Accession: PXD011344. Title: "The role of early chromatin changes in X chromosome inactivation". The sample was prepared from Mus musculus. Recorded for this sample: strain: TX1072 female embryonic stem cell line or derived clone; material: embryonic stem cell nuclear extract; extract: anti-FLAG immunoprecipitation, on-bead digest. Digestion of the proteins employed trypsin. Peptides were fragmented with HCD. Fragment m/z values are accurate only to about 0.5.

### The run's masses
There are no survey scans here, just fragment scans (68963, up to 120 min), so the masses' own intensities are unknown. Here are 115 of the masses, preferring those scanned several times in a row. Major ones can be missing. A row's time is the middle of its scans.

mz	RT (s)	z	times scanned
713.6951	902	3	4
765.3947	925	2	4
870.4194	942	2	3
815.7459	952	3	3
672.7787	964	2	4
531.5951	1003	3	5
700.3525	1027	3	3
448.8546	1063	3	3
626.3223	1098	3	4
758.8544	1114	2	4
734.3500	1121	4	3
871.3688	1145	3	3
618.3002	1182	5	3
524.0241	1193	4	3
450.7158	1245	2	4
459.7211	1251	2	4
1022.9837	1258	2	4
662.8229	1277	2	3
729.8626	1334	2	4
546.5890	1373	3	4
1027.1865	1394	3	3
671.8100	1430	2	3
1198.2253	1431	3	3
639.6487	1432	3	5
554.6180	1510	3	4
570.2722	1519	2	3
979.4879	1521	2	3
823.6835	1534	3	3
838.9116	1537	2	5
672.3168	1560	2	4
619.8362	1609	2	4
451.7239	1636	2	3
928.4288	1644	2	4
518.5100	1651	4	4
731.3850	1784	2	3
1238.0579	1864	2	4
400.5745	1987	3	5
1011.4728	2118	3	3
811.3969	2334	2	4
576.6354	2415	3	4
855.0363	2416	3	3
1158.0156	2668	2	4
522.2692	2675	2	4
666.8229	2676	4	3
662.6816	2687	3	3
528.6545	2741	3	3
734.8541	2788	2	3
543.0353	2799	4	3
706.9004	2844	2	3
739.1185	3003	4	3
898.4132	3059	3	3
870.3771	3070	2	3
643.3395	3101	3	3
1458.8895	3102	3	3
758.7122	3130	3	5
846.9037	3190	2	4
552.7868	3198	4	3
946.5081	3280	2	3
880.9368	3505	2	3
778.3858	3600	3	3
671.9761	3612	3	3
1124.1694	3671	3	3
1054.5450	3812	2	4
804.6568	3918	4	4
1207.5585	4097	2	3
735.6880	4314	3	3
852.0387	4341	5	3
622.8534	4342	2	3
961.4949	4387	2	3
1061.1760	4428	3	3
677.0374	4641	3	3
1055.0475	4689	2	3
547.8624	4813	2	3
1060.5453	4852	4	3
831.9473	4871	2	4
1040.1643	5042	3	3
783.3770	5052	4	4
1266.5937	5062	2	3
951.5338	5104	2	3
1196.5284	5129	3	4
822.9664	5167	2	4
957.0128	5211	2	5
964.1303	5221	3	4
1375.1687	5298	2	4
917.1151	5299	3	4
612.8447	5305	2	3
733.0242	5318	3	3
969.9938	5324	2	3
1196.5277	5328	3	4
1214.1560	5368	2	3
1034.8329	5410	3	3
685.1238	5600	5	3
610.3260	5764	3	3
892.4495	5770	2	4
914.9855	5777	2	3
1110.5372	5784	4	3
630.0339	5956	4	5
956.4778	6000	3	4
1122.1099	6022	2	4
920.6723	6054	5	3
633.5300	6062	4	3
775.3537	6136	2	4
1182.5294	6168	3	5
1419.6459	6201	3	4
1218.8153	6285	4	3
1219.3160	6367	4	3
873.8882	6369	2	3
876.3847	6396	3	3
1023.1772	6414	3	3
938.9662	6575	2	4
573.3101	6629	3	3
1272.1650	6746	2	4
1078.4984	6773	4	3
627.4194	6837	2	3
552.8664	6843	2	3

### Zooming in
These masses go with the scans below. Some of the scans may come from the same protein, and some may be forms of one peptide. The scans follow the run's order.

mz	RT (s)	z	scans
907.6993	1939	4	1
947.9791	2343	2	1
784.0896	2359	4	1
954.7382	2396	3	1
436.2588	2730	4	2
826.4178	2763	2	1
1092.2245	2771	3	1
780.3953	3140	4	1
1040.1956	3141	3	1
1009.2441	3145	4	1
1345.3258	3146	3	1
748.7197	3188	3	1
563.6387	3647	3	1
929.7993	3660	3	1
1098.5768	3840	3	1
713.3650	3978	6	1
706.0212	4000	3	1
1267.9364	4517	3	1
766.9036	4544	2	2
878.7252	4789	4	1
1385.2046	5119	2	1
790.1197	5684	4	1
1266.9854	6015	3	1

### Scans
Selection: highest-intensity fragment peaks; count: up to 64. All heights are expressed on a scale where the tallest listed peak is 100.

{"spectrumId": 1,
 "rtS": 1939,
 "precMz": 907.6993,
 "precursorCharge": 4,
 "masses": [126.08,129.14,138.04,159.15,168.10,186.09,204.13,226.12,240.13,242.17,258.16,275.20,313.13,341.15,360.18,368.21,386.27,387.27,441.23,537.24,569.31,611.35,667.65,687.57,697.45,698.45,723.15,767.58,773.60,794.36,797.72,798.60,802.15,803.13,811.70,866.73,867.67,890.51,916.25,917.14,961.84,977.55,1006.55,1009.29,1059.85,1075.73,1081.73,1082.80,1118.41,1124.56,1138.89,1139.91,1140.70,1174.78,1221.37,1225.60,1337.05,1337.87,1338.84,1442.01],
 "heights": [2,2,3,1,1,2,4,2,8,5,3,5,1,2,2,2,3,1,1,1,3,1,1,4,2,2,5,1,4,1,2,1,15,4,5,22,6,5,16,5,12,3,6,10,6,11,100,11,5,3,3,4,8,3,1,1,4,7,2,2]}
Ranked matches:
1. GSLQPQSGAKPTQASATWVEGTASTRPPSSSTGPGSR via the M+1 peak (0.30)
Peak identities:
b3-18	240.13
b3	258.16
b4	386.27
b4 iso1	387.27
y14^2+	687.57
y15^2+	723.15
y16^2+	773.60
y17^2+	802.15
y18^2+	866.73
y19^2+	916.25
y20^2+	1009.29
y21^2+	1059.85
a12	1124.56
y23^2+	1138.89
y27^2+	1337.05

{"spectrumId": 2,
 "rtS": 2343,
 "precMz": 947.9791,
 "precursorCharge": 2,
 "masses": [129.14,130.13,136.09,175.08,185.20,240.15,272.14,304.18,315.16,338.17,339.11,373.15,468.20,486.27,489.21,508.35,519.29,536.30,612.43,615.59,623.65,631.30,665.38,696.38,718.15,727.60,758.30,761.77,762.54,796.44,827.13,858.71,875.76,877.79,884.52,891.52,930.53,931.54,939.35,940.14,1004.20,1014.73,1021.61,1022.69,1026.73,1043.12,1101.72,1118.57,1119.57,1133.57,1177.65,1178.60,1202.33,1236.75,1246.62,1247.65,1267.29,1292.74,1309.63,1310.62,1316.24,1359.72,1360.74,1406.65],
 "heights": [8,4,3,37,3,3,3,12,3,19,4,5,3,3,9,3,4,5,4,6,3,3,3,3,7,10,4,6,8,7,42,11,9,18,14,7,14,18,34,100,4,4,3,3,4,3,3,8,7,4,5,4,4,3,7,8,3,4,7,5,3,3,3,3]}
Ranked matches:
1. GSLDYLKQVENETRDK (0.99)
Peak identities:
y1-18	129.14
immonium Y	136.09
b3-18	240.15
b4	373.15
a5	508.35
y4	519.29
b5	536.30
y6	762.54
y14^2+	875.76
y7	891.52
precursor-18^2+	939.35
y9	1118.57
b10	1133.57
y10	1246.62
b11	1247.65

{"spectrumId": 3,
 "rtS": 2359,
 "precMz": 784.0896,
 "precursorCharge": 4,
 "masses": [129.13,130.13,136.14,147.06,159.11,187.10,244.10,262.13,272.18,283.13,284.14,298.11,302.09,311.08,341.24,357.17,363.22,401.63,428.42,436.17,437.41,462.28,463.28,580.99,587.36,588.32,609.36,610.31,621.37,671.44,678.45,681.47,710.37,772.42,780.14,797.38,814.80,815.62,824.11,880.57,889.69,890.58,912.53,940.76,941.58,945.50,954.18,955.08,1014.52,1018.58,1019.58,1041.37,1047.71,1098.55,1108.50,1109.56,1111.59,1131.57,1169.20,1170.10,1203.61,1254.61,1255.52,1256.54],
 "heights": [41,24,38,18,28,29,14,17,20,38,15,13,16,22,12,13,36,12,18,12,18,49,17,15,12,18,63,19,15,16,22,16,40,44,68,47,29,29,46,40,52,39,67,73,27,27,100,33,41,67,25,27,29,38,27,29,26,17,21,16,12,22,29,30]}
Ranked matches:
1. DRMGGAITAASCNHSSSMEEGEDSTFVTSR (0.99)
Peak identities:
a2 or y2-18	244.10
y2	262.13
b2	272.18
y3	363.22
b8^2+	401.63
b9^2+	437.41
y4	462.28
y4 iso1	463.28
b6	588.32
y5	609.36
y5 iso1	610.31
y6	710.37
y7	797.38
b17^2+	824.11
b18-18^2+	880.57
b18^2+	889.69
y8	912.53
b19^2+	954.18
b11-17	1014.52
b20^2+	1018.58
y9	1041.37
y10	1098.55
b22^2+	1111.59
b23^2+	1169.20
b24-18^2+	1203.61

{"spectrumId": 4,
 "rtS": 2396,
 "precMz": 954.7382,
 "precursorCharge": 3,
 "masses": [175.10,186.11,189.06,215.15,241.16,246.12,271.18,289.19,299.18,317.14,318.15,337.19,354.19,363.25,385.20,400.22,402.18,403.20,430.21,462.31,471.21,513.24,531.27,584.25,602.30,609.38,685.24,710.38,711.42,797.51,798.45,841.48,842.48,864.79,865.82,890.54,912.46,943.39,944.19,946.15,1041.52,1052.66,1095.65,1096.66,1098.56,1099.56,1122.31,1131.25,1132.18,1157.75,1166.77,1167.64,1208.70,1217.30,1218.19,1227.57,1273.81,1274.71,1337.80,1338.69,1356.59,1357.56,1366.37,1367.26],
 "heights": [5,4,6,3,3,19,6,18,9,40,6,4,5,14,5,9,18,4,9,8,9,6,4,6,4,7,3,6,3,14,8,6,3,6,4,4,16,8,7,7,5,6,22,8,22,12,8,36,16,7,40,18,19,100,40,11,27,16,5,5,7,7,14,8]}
Relative to scan 3, the neutral mass is about 271.14 Da lighter. Recurring here: scan 3's y3, y4, y5, y6, y7, y8, y9 and y10. Shifted by that mass: that scan's b6 to 317.14 (b4 here).
Ranked matches:
1. MGGAITAASCNHSSSMEEGEDSTFVTSR (0.99)
Peak identities:
y1	175.10
b2	189.06
b3	246.12
a4	289.19
b4-18	299.18
b4	317.14
y3	363.25
a5	402.18
b5	430.21
y4	462.31
b6-18	513.24
b6	531.27
b7-18	584.25
b7	602.30
y5	609.38
y6	710.38
y6 iso1	711.42
y7	797.51
y7 iso1	798.45
y8	912.46
y17^2+	943.39
y9	1041.52
y20^2+	1095.65
y10	1098.56
y10 iso1	1099.56
y21^2+	1131.25
y22^2+	1166.77
y23^2+	1217.30
y11	1227.57
y24^2+	1273.81
y26^2+	1337.80
y12-18	1338.69
y12	1356.59
y27^2+	1366.37

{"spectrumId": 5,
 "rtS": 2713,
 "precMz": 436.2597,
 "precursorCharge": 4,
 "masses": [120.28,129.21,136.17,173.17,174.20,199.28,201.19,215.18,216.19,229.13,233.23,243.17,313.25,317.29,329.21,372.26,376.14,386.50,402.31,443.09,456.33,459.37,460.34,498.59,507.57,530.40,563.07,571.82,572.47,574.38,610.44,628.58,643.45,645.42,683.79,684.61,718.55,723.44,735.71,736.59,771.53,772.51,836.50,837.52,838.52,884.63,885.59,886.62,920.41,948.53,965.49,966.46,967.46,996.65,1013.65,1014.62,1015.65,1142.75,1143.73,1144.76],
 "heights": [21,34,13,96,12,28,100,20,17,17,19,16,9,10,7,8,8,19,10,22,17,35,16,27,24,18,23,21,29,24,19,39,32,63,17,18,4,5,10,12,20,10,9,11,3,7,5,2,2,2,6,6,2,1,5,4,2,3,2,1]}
Ranked matches:
1. SLASQLEEIKLQVRK (0.99)
Peak identities:
y1-18	129.21
a2	173.17
b2	201.19
y6^2+	386.50
y3	402.31
y7^2+	443.09
a5	459.37
y8-18^2+	498.59
y8^2+	507.57
y4	530.40
y9-18^2+	563.07
y9^2+	571.82
y10^2+	628.58
y5	643.45
y6 or y13^2+	771.53
y7	884.63
y7 iso1	885.59
y8	1013.65
y9	1142.75
y9 iso1	1143.73

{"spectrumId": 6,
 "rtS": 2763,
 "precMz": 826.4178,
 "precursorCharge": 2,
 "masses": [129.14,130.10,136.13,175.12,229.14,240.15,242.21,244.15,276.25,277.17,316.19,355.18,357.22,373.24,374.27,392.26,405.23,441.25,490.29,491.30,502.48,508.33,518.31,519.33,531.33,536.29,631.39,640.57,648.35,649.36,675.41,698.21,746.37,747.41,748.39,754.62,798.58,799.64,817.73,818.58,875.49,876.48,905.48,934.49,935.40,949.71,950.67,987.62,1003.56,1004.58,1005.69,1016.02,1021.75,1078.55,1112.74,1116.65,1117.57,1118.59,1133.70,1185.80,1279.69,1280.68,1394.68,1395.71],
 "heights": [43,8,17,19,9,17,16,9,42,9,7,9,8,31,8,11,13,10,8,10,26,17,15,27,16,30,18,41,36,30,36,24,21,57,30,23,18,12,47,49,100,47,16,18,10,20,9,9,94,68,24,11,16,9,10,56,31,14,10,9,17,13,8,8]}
Against scan 2, this peptide measures about 243.12 Da lighter. Shared peaks include that scan's b4, b5 and b10. Moved by the same mass: that scan's y4 to 276.25 (y2 here), y6 to 519.33 (y4 here), y7 to 648.35 (y5 here), y9 to 875.49 (y7 here), y10 to 1003.56 (y8 here).
Ranked matches:
1. GSLDYLKQVENETR (0.99)
Peak identities:
immonium Y	136.13
y1	175.12
b3-18	240.15
y2	276.25
b4-18	355.18
b4	373.24
b4 iso1	374.27
y3	405.23
y8^2+	502.48
a5	508.33
b5-18	518.31
y4	519.33
b5	536.29
b6-18	631.39
y10^2+	640.57
y5	648.35
b6	649.36
y6	747.41
y6 iso1	748.39
y12^2+	754.62
precursor-18^2+	817.73
y7	875.49
y7 iso1	876.48
b8	905.48
b9-17	987.62
y8	1003.56
y9	1116.65
y9 iso1	1117.57
b10	1133.70
y10	1279.69
y10 iso1	1280.68
y11	1394.68
y11 iso1	1395.71

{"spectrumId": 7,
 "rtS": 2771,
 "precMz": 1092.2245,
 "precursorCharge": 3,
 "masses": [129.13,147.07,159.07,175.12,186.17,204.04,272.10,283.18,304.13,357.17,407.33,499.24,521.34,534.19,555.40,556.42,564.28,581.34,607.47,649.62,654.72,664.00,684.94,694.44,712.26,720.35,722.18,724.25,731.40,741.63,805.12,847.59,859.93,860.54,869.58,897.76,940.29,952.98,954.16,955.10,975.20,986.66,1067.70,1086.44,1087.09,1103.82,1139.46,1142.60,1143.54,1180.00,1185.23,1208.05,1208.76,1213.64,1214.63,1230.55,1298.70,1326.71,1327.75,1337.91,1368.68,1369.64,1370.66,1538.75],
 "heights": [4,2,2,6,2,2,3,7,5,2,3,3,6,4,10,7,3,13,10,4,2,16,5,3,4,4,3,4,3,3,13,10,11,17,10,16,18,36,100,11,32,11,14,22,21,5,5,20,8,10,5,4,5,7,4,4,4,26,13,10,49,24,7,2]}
Ranked matches:
1. RIHNPLEHSELPGKQGLPEPEPVWTEER (0.99)
Peak identities:
a1	129.13
immonium W	159.07
y1	175.12
y2	304.13
b3	407.33
b8^2+	499.24
b4	521.34
y4	534.19
b10^2+	607.47
b11^2+	664.00
y11^2+	684.94
y5	720.35
b6	731.40
b14^2+	805.12
b15-18^2+	859.93
b7	860.54
b16^2+	897.76
b17^2+	954.16
y17^2+	975.20
precursor-18^3+	1086.44
y19-18^2+	1087.09
y20^2+	1139.46
y9	1142.60
y9 iso1	1143.54
b21^2+	1180.00
y21^2+	1208.05
b10	1213.64
b10 iso1	1214.63
a11	1298.70
b11	1326.71
b11 iso1	1327.75
y11	1368.68
y11 iso1	1369.64
y13	1538.75

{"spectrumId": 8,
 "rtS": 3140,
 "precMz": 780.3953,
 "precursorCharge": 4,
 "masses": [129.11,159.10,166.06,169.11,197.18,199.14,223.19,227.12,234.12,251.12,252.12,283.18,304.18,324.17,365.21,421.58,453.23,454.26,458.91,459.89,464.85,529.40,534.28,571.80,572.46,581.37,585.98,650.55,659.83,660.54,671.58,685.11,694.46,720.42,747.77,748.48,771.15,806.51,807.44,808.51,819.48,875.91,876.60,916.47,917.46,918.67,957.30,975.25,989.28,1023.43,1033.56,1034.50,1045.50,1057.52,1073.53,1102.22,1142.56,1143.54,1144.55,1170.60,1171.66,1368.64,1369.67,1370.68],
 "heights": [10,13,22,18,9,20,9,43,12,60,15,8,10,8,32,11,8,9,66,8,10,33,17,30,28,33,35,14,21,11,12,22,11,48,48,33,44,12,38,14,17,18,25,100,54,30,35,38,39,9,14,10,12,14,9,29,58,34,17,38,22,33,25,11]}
Relative to scan 7, the neutral mass is about 156.10 Da lighter. Recurring here: that scan's y2, y4, y5, y9, y11, y11^2+ and y17^2+. Shifted by that mass, divided by the ion's charge: that scan's b3 to 251.12 (b2 here), b4 to 365.21 (b3 here), b10 to 1057.52 (b9 here), b10^2+ to 529.40 (b9^2+ here), b11 to 1170.60 (b10 here).
Ranked matches:
1. IHNPLEHSELPGKQGLPEPEPVWTEER (0.99)
Peak identities:
immonium W	159.10
a2	223.19
b2	251.12
y2	304.18
b3	365.21
y7^2+	458.91
b8^2+	464.85
b9^2+	529.40
y4	534.28
y9^2+	571.80
b10^2+	585.98
y17^3+	650.55
b18^3+	659.83
y11^2+	685.11
y5	720.42
y6 or b15^2+	819.48
b16^2+	875.91
y7	916.47
y7 iso1	917.46
y17^2+	975.25
b18^2+	989.28
y8	1045.50
b9	1057.52
b20^2+	1102.22
y9	1142.56
y9 iso1	1143.54
b10	1170.60
b10 iso1	1171.66
y11	1368.64
y11 iso1	1369.67

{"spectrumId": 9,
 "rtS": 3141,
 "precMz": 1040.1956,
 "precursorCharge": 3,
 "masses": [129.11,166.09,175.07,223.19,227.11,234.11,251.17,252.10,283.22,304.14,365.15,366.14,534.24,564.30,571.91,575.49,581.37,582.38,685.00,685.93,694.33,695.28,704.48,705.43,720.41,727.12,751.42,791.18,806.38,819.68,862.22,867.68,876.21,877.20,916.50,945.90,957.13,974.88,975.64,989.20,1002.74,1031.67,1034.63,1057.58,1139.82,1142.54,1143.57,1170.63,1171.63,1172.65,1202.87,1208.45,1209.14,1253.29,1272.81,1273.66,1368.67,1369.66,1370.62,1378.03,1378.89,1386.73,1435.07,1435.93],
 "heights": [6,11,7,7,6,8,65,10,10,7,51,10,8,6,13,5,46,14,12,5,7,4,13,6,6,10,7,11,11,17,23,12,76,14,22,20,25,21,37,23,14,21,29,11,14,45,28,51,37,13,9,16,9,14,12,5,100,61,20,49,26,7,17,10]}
Same neutral mass as scan 8, in a different charge state and at about the same time. Shared peaks include that scan's y4, y5, y7, y9, y9^2+, y11, y11^2+ and y17^2+.
Ranked matches:
1. IHNPLEHSELPGKQGLPEPEPVWTEER (0.99)
Peak identities:
y1	175.07
a2	223.19
b2-17	234.11
b2	251.17
y2	304.14
b3	365.15
b3 iso1	366.14
y4	534.24
y9^2+	571.91
b5	575.49
y11^2+	685.00
b6	704.48
b6 iso1	705.43
y5	720.41
b13^2+	727.12
b14^2+	791.18
b15^2+	819.68
b16^2+	876.21
y7	916.50
y25^3+	957.13
y17^2+	974.88
b18^2+	989.20
y26^3+	1002.74
y18^2+	1031.67
b9	1057.58
y20^2+	1139.82
y9	1142.54
y9 iso1	1143.57
b10	1170.63
b10 iso1	1171.63
y21^2+	1208.45
y22^2+	1272.81
y11	1368.67
y11 iso1	1369.66
y24^2+	1378.03
y25^2+	1435.07

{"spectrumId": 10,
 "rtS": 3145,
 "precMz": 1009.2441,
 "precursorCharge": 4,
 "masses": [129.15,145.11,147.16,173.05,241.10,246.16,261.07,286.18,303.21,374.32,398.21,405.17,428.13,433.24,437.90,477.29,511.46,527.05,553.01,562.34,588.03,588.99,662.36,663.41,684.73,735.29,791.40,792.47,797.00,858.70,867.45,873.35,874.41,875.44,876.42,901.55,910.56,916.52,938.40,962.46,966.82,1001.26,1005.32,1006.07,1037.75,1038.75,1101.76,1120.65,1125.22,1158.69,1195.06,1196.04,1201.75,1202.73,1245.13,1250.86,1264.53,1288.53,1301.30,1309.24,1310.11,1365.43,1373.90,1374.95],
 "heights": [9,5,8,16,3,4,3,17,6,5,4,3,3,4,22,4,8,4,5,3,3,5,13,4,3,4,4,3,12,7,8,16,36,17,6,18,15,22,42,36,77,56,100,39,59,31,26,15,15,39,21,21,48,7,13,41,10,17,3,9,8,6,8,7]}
Ranked matches:
1. TALFENDKNAAIENDSVKPTRPSSNAIEFPDANCAGVK (0.99)
Peak identities:
y1-18	129.15
a2	145.11
y1	147.16
b2	173.05
y2	246.16
b3	286.18
y3	303.21
y4	374.32
b4	433.24
y9^2+	437.90
y5	477.29
y10^2+	511.46
b10^2+	553.01
b5	562.34
y7	662.36
y7 iso1	663.41
b7	791.40
y23^3+	797.00
y25^3+	873.35
y9	874.41
y9 iso1	875.44
b8-18	901.55
y18^2+	938.40
b27^3+	962.46
y29^3+	1001.26
y20^2+	1037.75
y21^2+	1101.76
b31^3+	1125.22
y23^2+	1195.06
b12	1288.53
y25^2+	1309.24
y26^2+	1373.90

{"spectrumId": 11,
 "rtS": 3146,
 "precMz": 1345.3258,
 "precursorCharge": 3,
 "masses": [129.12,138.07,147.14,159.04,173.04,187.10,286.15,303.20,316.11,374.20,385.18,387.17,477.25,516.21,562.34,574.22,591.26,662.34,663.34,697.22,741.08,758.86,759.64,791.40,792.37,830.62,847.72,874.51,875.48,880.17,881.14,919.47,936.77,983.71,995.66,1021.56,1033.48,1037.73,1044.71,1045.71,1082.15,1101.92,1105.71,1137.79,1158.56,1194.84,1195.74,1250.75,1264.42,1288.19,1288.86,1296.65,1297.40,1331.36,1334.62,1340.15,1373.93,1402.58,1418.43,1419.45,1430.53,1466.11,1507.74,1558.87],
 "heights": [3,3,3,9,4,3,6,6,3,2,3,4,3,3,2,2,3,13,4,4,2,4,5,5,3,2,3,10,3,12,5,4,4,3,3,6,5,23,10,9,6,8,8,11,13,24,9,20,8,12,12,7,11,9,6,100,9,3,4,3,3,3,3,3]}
The same neutral mass as scan 10, at another charge and at about the same time. Shared peaks include that scan's y3, y4, y5, y7, y9, y20^2+, y23^2+ and y26^2+.
Ranked matches:
1. TALFENDKNAAIENDSVKPTRPSSNAIEFPDANCAGVK (0.99)
Peak identities:
y1-18	129.12
y1	147.14
b2	173.04
y3	303.20
y4	374.20
y5	477.25
b5	562.34
y6-17	574.22
y6	591.26
y7	662.34
y7 iso1	663.34
b7	791.40
b7 iso1	792.37
y9	874.51
y9 iso1	875.48
b8	919.47
y10	1021.56
b9	1033.48
y20^2+	1037.73
y23^2+	1194.84
y36^3+	1288.19
b12	1288.86
y13	1334.62
precursor-17^3+	1340.15
y26^2+	1373.93

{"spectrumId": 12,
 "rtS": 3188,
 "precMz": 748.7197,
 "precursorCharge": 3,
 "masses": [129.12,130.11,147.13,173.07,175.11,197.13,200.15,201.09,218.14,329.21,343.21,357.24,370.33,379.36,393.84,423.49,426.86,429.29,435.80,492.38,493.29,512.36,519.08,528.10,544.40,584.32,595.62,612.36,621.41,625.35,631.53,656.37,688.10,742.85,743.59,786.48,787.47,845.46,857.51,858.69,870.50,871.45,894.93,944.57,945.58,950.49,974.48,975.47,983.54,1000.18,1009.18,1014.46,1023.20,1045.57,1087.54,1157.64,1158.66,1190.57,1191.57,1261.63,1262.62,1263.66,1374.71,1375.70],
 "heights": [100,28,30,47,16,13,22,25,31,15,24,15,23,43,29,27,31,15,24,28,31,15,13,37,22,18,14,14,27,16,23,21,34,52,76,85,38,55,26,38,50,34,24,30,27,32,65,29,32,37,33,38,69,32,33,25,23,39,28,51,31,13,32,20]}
Ranked matches:
1. KVDGQQTIIACIESHQFQAK (0.99)
Peak identities:
y1-18	129.12
y1	147.13
a2 or y2-18	200.15
y2-17 or b4^2+	201.09
y2	218.14
b3	343.21
b7^2+	379.36
y7^2+	423.49
b8^2+	435.80
b9^2+	492.38
y4	493.29
b10^2+	528.10
y9^2+	544.40
y10^2+	595.62
y5	621.41
y11^2+	631.53
b6	656.37
y12^2+	688.10
precursor-18^3+	742.85
y7	845.46
b8	870.50
b8 iso1	871.45
y8	974.48
y8 iso1	975.47
b9	983.54
y18^2+	1009.18
b18^2+	1014.46
y9	1087.54
b11	1157.64
b11 iso1	1158.66
y10	1190.57
y10 iso1	1191.57
y11	1261.63
y11 iso1	1262.62
y12	1374.71
y12 iso1	1375.70

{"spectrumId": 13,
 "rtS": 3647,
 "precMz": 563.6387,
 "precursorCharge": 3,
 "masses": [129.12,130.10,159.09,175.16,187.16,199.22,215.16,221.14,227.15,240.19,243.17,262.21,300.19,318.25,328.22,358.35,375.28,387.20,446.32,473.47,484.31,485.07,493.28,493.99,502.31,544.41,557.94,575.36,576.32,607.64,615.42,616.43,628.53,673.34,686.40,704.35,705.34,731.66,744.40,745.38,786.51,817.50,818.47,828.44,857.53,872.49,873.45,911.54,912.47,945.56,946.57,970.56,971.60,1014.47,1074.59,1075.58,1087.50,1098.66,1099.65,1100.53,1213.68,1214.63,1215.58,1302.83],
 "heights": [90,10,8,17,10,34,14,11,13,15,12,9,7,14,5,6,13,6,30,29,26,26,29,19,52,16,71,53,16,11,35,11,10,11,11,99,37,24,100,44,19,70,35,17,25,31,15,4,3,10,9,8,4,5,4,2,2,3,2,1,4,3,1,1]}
Ranked matches:
1. RMVDLEKLEEALSR (0.99)
Peak identities:
a1	129.12
y1	175.16
y2	262.21
y3-17	358.35
y3	375.28
b3	387.20
y4	446.32
y8^2+	473.47
b4-18 or b8-18^2+	484.31
b8^2+	493.28
b4	502.31
y5	575.36
y5 iso1	576.32
b5	615.42
b5 iso1	616.43
y6-18	686.40
y6	704.35
y6 iso1	705.34
b6	744.40
b6 iso1	745.38
y7	817.50
y7 iso1	818.47
b7	872.49
b7 iso1	873.45
y8	945.56
y9	1074.59
y9 iso1	1075.58
y11	1302.83

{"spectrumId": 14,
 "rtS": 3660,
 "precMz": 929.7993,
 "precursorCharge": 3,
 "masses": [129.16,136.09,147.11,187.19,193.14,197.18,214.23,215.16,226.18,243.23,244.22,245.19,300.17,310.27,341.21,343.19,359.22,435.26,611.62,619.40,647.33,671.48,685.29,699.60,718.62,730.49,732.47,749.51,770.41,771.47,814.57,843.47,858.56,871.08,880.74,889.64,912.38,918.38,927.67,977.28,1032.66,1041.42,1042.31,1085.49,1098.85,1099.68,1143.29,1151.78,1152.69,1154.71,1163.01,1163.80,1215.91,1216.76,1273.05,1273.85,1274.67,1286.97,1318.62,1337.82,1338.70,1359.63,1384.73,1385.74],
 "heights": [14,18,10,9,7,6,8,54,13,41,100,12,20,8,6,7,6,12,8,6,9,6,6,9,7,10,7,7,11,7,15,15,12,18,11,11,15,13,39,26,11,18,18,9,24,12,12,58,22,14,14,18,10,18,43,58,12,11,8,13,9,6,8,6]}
Ranked matches:
1. IEGYEDQVLITEHGDLGNGKFLDPK (0.99)
Peak identities:
y1-18	129.16
immonium Y	136.09
y1	147.11
a2	215.16
y2-18 or b2-17	226.18
b2	243.23
y2	244.22
b3	300.17
y5^2+	310.27
y3-18	341.21
y3	359.22
a4	435.26
y5	619.40
y13^2+	699.60
y6-17	730.49
y15^2+	814.57
y16^2+	871.08
y8	918.38
y17^2+	927.67
y18^2+	977.28
y19^2+	1041.42
b20^2+	1085.49
y20^2+	1098.85
y21^2+	1163.01
y23^2+ or b23^2+	1273.05
y24^2+	1337.82

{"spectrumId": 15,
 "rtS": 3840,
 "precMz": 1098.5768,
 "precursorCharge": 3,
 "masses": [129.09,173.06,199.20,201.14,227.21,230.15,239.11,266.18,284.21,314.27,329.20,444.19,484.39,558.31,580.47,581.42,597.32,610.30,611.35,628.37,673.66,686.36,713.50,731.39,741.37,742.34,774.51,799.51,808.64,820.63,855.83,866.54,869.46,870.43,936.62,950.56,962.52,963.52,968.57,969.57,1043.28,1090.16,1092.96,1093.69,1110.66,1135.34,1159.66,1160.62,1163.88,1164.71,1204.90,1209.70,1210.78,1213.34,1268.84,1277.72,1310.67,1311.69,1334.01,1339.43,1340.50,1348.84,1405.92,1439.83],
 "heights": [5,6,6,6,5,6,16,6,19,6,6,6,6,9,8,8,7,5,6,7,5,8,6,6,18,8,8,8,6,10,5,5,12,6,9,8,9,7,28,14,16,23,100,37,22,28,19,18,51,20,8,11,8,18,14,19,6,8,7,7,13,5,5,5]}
Ranked matches:
1. HTSTSNIQVGPPELTAISNHVSSPLELSIHK (0.99)
Peak identities:
y1-18	129.09
y3^2+	199.20
b2	239.11
y2-18	266.18
y2	284.21
y4	484.39
y5-17	580.47
y5	597.32
b6-17	611.35
b6	628.37
b7	741.37
b7 iso1	742.34
y14^2+	774.51
b16-18^2+	808.64
y16^2+	866.54
b8	869.46
b8 iso1	870.43
y8	936.62
b9	968.57
b9 iso1	969.57
b20^2+	1043.28
y10-17	1093.69
y10	1110.66
y21^2+	1135.34
y22^2+	1163.88
y11	1209.70
y11 iso1	1210.78
y23^2+	1213.34
y25^2+	1334.01
b27^2+	1405.92

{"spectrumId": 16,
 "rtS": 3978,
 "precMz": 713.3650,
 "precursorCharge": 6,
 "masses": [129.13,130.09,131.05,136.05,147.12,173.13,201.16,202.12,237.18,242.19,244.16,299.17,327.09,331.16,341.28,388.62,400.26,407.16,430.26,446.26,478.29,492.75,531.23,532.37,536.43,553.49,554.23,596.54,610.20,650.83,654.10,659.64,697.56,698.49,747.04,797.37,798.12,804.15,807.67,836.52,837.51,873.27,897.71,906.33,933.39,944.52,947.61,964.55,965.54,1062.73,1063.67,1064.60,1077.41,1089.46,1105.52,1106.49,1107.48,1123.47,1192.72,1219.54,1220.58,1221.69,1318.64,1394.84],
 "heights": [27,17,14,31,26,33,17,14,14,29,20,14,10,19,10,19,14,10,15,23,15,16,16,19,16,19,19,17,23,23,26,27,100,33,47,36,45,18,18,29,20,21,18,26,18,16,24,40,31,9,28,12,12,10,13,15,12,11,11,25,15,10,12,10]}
Ranked matches:
1. IQVHYYEDGNVQLVSHKDIQDSLTVSNEVQTAKEFIK (0.99)
Peak identities:
y1-18	129.13
immonium Y	136.05
y1	147.12
b2	242.19
b3	341.28
y3	407.16
b4	478.29
y9^2+	532.37
y4	536.43
b9^2+	553.49
b10^2+	610.20
y11^2+	654.10
y12^2+	697.56
y13^2+ or b19^3+	747.04
y14^2+	797.37
y7	836.52
y7 iso1	837.51
y23^3+ or b15^2+	873.27
y16^2+	897.71
y24^3+	906.33
b7	933.39
y8	964.55
y8 iso1	965.54
y9	1063.67
y9 iso1	1064.60
b9	1105.52
y10	1192.72
b10	1219.54
b10 iso1	1220.58
b11	1318.64

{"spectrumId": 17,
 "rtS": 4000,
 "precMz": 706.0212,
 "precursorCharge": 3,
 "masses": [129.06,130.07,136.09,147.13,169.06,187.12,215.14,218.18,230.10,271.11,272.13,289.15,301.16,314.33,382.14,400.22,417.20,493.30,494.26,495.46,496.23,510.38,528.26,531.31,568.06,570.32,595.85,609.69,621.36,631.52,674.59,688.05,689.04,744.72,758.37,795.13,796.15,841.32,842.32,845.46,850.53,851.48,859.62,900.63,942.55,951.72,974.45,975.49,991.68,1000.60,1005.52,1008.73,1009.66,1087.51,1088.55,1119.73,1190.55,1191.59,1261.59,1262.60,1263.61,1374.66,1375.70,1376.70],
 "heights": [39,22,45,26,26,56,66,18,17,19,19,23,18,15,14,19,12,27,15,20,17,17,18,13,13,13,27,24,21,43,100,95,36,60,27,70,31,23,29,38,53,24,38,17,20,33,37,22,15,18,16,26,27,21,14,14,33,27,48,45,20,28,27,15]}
Compared with scan 12, the neutral mass is about 128.10 Da lighter. Shared peaks include that scan's y8, y9, y10, y10^2+, y11, y11^2+, y12 and y12^2+. Shifted by that mass: that scan's b3 to 215.14 (b2 here), b6 to 528.26 (b5 here).
Ranked matches:
1. VDGQQTIIACIESHQFQAK (0.99)
Peak identities:
y1-18	129.06
y1	147.13
a2	187.12
b2	215.14
y2	218.18
b3	272.13
b4-18	382.14
b4	400.22
y4	493.30
b5	528.26
y10^2+	595.85
y5	621.36
y11^2+	631.52
y12^2+	688.05
y13^2+	744.72
y6	758.37
y14^2+	795.13
y7	845.46
y17-18^2+	942.55
y17^2+	951.72
y8	974.45
y8 iso1	975.49
y9	1087.51
y9 iso1	1088.55
y10	1190.55
y10 iso1	1191.59
y11	1261.59
y11 iso1	1262.60
y12	1374.66
y12 iso1	1375.70

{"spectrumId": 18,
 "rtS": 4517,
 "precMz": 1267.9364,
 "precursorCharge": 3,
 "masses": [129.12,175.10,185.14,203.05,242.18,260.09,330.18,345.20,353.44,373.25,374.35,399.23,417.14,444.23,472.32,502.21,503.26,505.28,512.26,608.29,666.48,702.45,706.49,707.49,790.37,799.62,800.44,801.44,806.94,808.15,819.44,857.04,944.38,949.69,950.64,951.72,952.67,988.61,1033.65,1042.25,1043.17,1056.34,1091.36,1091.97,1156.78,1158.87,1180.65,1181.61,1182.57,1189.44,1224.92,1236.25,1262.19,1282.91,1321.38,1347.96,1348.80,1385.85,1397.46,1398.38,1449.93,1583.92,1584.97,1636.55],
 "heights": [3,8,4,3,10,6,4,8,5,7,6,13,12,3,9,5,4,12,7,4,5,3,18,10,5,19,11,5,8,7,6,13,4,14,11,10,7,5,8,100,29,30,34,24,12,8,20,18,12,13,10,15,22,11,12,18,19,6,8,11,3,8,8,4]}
Ranked matches:
1. ISESIPYLKEGIESGDPGTDDGRFYFHLGDAMQR via the M+1 peak (0.90)
Peak identities:
y1	175.10
b3	330.18
b4-18	399.23
b4 or y3-17	417.14
a5	502.21
y4	505.28
b5-18	512.26
y13^2+	799.62
y14^2+	857.04
y18^2+	1042.25
y29^3+	1091.36
y22^2+	1236.25
b24^2+	1282.91
y24^2+	1321.38
y25^2+	1385.85
y26^2+	1449.93
y29^2+	1636.55

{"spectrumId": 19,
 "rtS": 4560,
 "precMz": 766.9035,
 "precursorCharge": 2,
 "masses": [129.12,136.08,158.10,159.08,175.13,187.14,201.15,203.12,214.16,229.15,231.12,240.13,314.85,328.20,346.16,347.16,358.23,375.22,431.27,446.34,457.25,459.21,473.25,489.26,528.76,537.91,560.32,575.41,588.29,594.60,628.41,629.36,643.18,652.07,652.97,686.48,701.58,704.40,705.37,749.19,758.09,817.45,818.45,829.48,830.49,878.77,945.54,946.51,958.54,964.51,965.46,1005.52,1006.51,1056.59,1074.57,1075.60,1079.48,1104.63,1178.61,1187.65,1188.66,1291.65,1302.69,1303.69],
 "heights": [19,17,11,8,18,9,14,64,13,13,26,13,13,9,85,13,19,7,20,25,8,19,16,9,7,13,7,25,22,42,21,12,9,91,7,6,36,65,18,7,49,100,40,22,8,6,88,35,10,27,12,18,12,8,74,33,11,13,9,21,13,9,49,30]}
Against scan 13, this peptide measures about 156.10 Da lighter. Shared peaks include that scan's y4, y5, y6, y7, y8, y8^2+, y9 and y11. Shifted by that mass: that scan's b3 to 231.12 (b2 here), b4 to 346.16 (b3 here), b5 to 459.21 (b4 here), b6 to 588.29 (b5 here).
Ranked matches:
1. MVDLEKLEEALSR (0.99)
Peak identities:
y1-17	158.10
y1	175.13
a2	203.12
b2	231.12
b3-18	328.20
b3	346.16
y3-17	358.23
y3	375.22
a4	431.27
y4	446.34
b4	459.21
y8^2+	473.25
y9-18^2+	528.76
y9^2+	537.91
a5	560.32
y5	575.41
b5	588.29
y10^2+	594.60
y11^2+	652.07
y6-18	686.48
y12^2+	701.58
y6	704.40
y6 iso1	705.37
precursor-18^2+	758.09
y7	817.45
y7 iso1	818.45
b7	829.48
b7 iso1	830.49
y8	945.54
y8 iso1	946.51
b8	958.54
y9-18	1056.59
y9	1074.57
y9 iso1	1075.60
y10	1187.65
y10 iso1	1188.66
y11	1302.69
y11 iso1	1303.69

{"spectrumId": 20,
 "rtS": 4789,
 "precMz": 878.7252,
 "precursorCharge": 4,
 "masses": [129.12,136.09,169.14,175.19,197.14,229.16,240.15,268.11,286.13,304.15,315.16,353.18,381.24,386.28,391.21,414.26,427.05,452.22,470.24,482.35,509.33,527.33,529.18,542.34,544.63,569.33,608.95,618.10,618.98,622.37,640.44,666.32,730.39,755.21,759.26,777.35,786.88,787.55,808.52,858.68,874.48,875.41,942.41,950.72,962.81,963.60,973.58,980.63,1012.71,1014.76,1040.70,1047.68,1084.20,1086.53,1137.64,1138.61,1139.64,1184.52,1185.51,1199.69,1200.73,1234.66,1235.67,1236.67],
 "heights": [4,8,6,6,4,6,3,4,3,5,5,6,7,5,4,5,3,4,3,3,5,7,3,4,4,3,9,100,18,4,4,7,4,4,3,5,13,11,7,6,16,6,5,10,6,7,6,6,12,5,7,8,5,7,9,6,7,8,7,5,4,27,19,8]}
Ranked matches:
1. GSLGVLLGGDYRVEPVPSTPSPVPPSTPLLSAHSK (0.90)
Peak identities:
y1-18	129.12
immonium Y	136.09
b3-18	240.15
b4	315.16
y3-18	353.18
b5	414.26
b6-18	509.33
b6	527.33
y5	529.18
y12^2+	618.10
b7-18	622.37
b7	640.44
y17^2+	858.68
precursor-18^4+	874.48
y19^2+	950.72
y10	1040.70
y11	1137.64
y11 iso1	1138.61
b23^2+	1139.64
y12	1234.66
y12 iso1	1235.67

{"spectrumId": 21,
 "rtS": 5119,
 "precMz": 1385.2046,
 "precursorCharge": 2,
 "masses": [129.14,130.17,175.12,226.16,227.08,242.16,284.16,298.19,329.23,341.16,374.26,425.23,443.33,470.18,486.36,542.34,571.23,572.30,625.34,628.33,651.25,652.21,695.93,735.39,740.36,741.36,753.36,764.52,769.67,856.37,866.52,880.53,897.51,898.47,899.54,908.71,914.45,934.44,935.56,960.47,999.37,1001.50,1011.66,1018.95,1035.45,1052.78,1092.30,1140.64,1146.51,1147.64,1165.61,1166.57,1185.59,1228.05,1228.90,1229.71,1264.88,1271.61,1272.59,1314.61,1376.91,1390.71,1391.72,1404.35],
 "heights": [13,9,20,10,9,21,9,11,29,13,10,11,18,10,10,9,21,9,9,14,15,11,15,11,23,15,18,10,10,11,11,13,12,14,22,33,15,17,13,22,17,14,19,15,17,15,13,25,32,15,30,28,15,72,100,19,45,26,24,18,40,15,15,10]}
Ranked matches:
1. IGAPGVEEIKNNLFFEGVDWEHIR (0.90)
Peak identities:
y1	175.12
b3	242.16
y3	425.23
b8-18	735.39
y5	740.36
b8	753.36
b9	866.52
b17^2+	908.71
y9	1140.64
y21^2+	1264.88

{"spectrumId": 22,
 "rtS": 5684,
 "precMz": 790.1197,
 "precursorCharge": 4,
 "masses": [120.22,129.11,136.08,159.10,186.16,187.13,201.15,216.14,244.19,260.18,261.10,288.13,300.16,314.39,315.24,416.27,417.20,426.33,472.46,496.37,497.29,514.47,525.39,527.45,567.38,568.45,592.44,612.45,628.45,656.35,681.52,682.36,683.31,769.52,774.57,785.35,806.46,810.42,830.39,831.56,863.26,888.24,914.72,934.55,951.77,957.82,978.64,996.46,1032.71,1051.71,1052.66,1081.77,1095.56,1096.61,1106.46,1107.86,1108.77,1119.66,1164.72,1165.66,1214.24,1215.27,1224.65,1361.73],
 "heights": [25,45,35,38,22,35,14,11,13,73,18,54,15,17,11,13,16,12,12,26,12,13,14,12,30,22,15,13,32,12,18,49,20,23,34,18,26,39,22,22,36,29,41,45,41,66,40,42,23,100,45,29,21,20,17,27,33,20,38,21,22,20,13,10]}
Ranked matches:
1. TWEEGKVLIFDDSFEHEVWQDASSFR (0.99)
Peak identities:
immonium F	120.22
immonium W	159.10
a2	260.18
b2	288.13
b3	417.20
b8^2+	472.46
y4	496.37
y4 iso1	497.29
y5	567.38
y11^2+	681.52
y6	682.36
y6 iso1	683.31
y7	810.42
b7	830.39
y14^2+	863.26
b22^3+	888.24
y23^3+	914.72
y24^3+	957.82
y8	996.46
y17^2+	1051.71
b18^2+	1081.77
y9	1095.56
y18^2+	1107.86
y19^2+	1164.72
y20^2+	1214.24
y10	1224.65
y11	1361.73

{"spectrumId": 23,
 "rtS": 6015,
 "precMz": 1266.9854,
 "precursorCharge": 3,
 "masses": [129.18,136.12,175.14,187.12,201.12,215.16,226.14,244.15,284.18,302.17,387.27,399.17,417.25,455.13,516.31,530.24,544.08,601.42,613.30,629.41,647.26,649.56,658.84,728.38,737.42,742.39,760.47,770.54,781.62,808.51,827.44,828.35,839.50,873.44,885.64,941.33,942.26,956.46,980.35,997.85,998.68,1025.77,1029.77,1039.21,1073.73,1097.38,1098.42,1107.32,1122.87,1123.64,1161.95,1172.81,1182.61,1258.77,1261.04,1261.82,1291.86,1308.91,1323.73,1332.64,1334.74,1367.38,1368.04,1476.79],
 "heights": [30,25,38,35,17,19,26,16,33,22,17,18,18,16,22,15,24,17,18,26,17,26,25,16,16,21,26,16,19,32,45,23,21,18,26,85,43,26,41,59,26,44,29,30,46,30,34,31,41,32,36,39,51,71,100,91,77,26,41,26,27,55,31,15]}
Ranked matches:
1. NLQRAEDELLDLQDKVIQAEGSDSSTLAEIEVLR via the M+1 peak (0.70)
2. NLQRAEDELLDLQ[+0.9840]DKVIQAEGSDSSTLAEIEVLR (0.15)
Peak identities for the first candidate:
y1	175.14
y3	387.27
y4	516.31
y5	629.41
b11^2+	649.56
b7	827.44
b7 iso1	828.35
b16^2+	941.33
b8	956.46
b17^2+	997.85
y28^3+	1029.77
b19^2+	1097.38
b20^2+	1161.95
b10	1182.61
precursor-18^3+	1261.04
y24^2+	1308.91
y12	1332.64
b24^2+	1334.74
y14	1476.79

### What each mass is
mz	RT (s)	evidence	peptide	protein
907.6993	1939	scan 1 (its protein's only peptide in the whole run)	GSLQPQSGAKPTQASATWVEGTASTRPPSSSTGPGSR via the M+1 peak (only a guess)	Znf219, if the peptide is right (rests on one peptide)
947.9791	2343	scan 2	GSLDYLKQVENETRDK	Luzp1
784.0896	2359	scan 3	DRMGGAITAASCNHSSSMEEGEDSTFVTSR	Luzp1
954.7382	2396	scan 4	MGGAITAASCNHSSSMEEGEDSTFVTSR	Luzp1
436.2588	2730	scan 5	SLASQLEEIKLQVRK	Luzp1
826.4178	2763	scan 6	GSLDYLKQVENETR	Luzp1
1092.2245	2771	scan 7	RIHNPLEHSELPGKQGLPEPEPVWTEER	Luzp1
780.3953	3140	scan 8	IHNPLEHSELPGKQGLPEPEPVWTEER	Luzp1
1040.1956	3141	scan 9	IHNPLEHSELPGKQGLPEPEPVWTEER	Luzp1
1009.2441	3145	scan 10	TALFENDKNAAIENDSVKPTRPSSNAIEFPDANCAGVK	Luzp1
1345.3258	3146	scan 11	TALFENDKNAAIENDSVKPTRPSSNAIEFPDANCAGVK	Luzp1
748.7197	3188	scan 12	KVDGQQTIIACIESHQFQAK	Capza2
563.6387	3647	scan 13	RMVDLEKLEEALSR	Luzp1
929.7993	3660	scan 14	IEGYEDQVLITEHGDLGNGKFLDPK	Capza2
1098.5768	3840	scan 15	HTSTSNIQVGPPELTAISNHVSSPLELSIHK	Luzp1
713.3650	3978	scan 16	IQVHYYEDGNVQLVSHKDIQDSLTVSNEVQTAKEFIK	Capza2
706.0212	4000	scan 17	VDGQQTIIACIESHQFQAK	Capza2
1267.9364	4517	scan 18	ISESIPYLKEGIESGDPGTDDGRFYFHLGDAMQR via the M+1 peak	Asph
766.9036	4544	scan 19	MVDLEKLEEALSR	Luzp1
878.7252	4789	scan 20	GSLGVLLGGDYRVEPVPSTPSPVPPSTPLLSAHSK	Amot
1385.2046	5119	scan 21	IGAPGVEEIKNNLFFEGVDWEHIR	Stk38
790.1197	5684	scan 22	TWEEGKVLIFDDSFEHEVWQDASSFR	Asph
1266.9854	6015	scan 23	NLQRAEDELLDLQDKVIQAEGSDSSTLAEIEVLR via the M+1 peak (uncertain)	Luzp1

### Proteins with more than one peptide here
- Scans 2, 3, 4, 5, 6, 7, 8, 9, 10, 11, 13, 15, 19 and 23: 12 peptides of Leucine zipper protein 1 (Luzp1, Q8R4U7). These scans cover residues 36-69, 116-129, 260-275, 336-350, 703-740, 819-849 and 1000-1057 of its 1068 residues.
- Scans 12, 14, 16 and 17: 4 peptides of F-actin-capping protein subunit alpha-2 (Capza2, P47754). These scans cover residues 67-91, 147-166 and 194-230 of its 286 residues.
- Scans 18 and 22: 2 peptides of Aspartyl/asparaginyl beta-hydroxylase (Asph, Q8BSY0). These scans cover residues 487-520 and 693-718 of its 741 residues.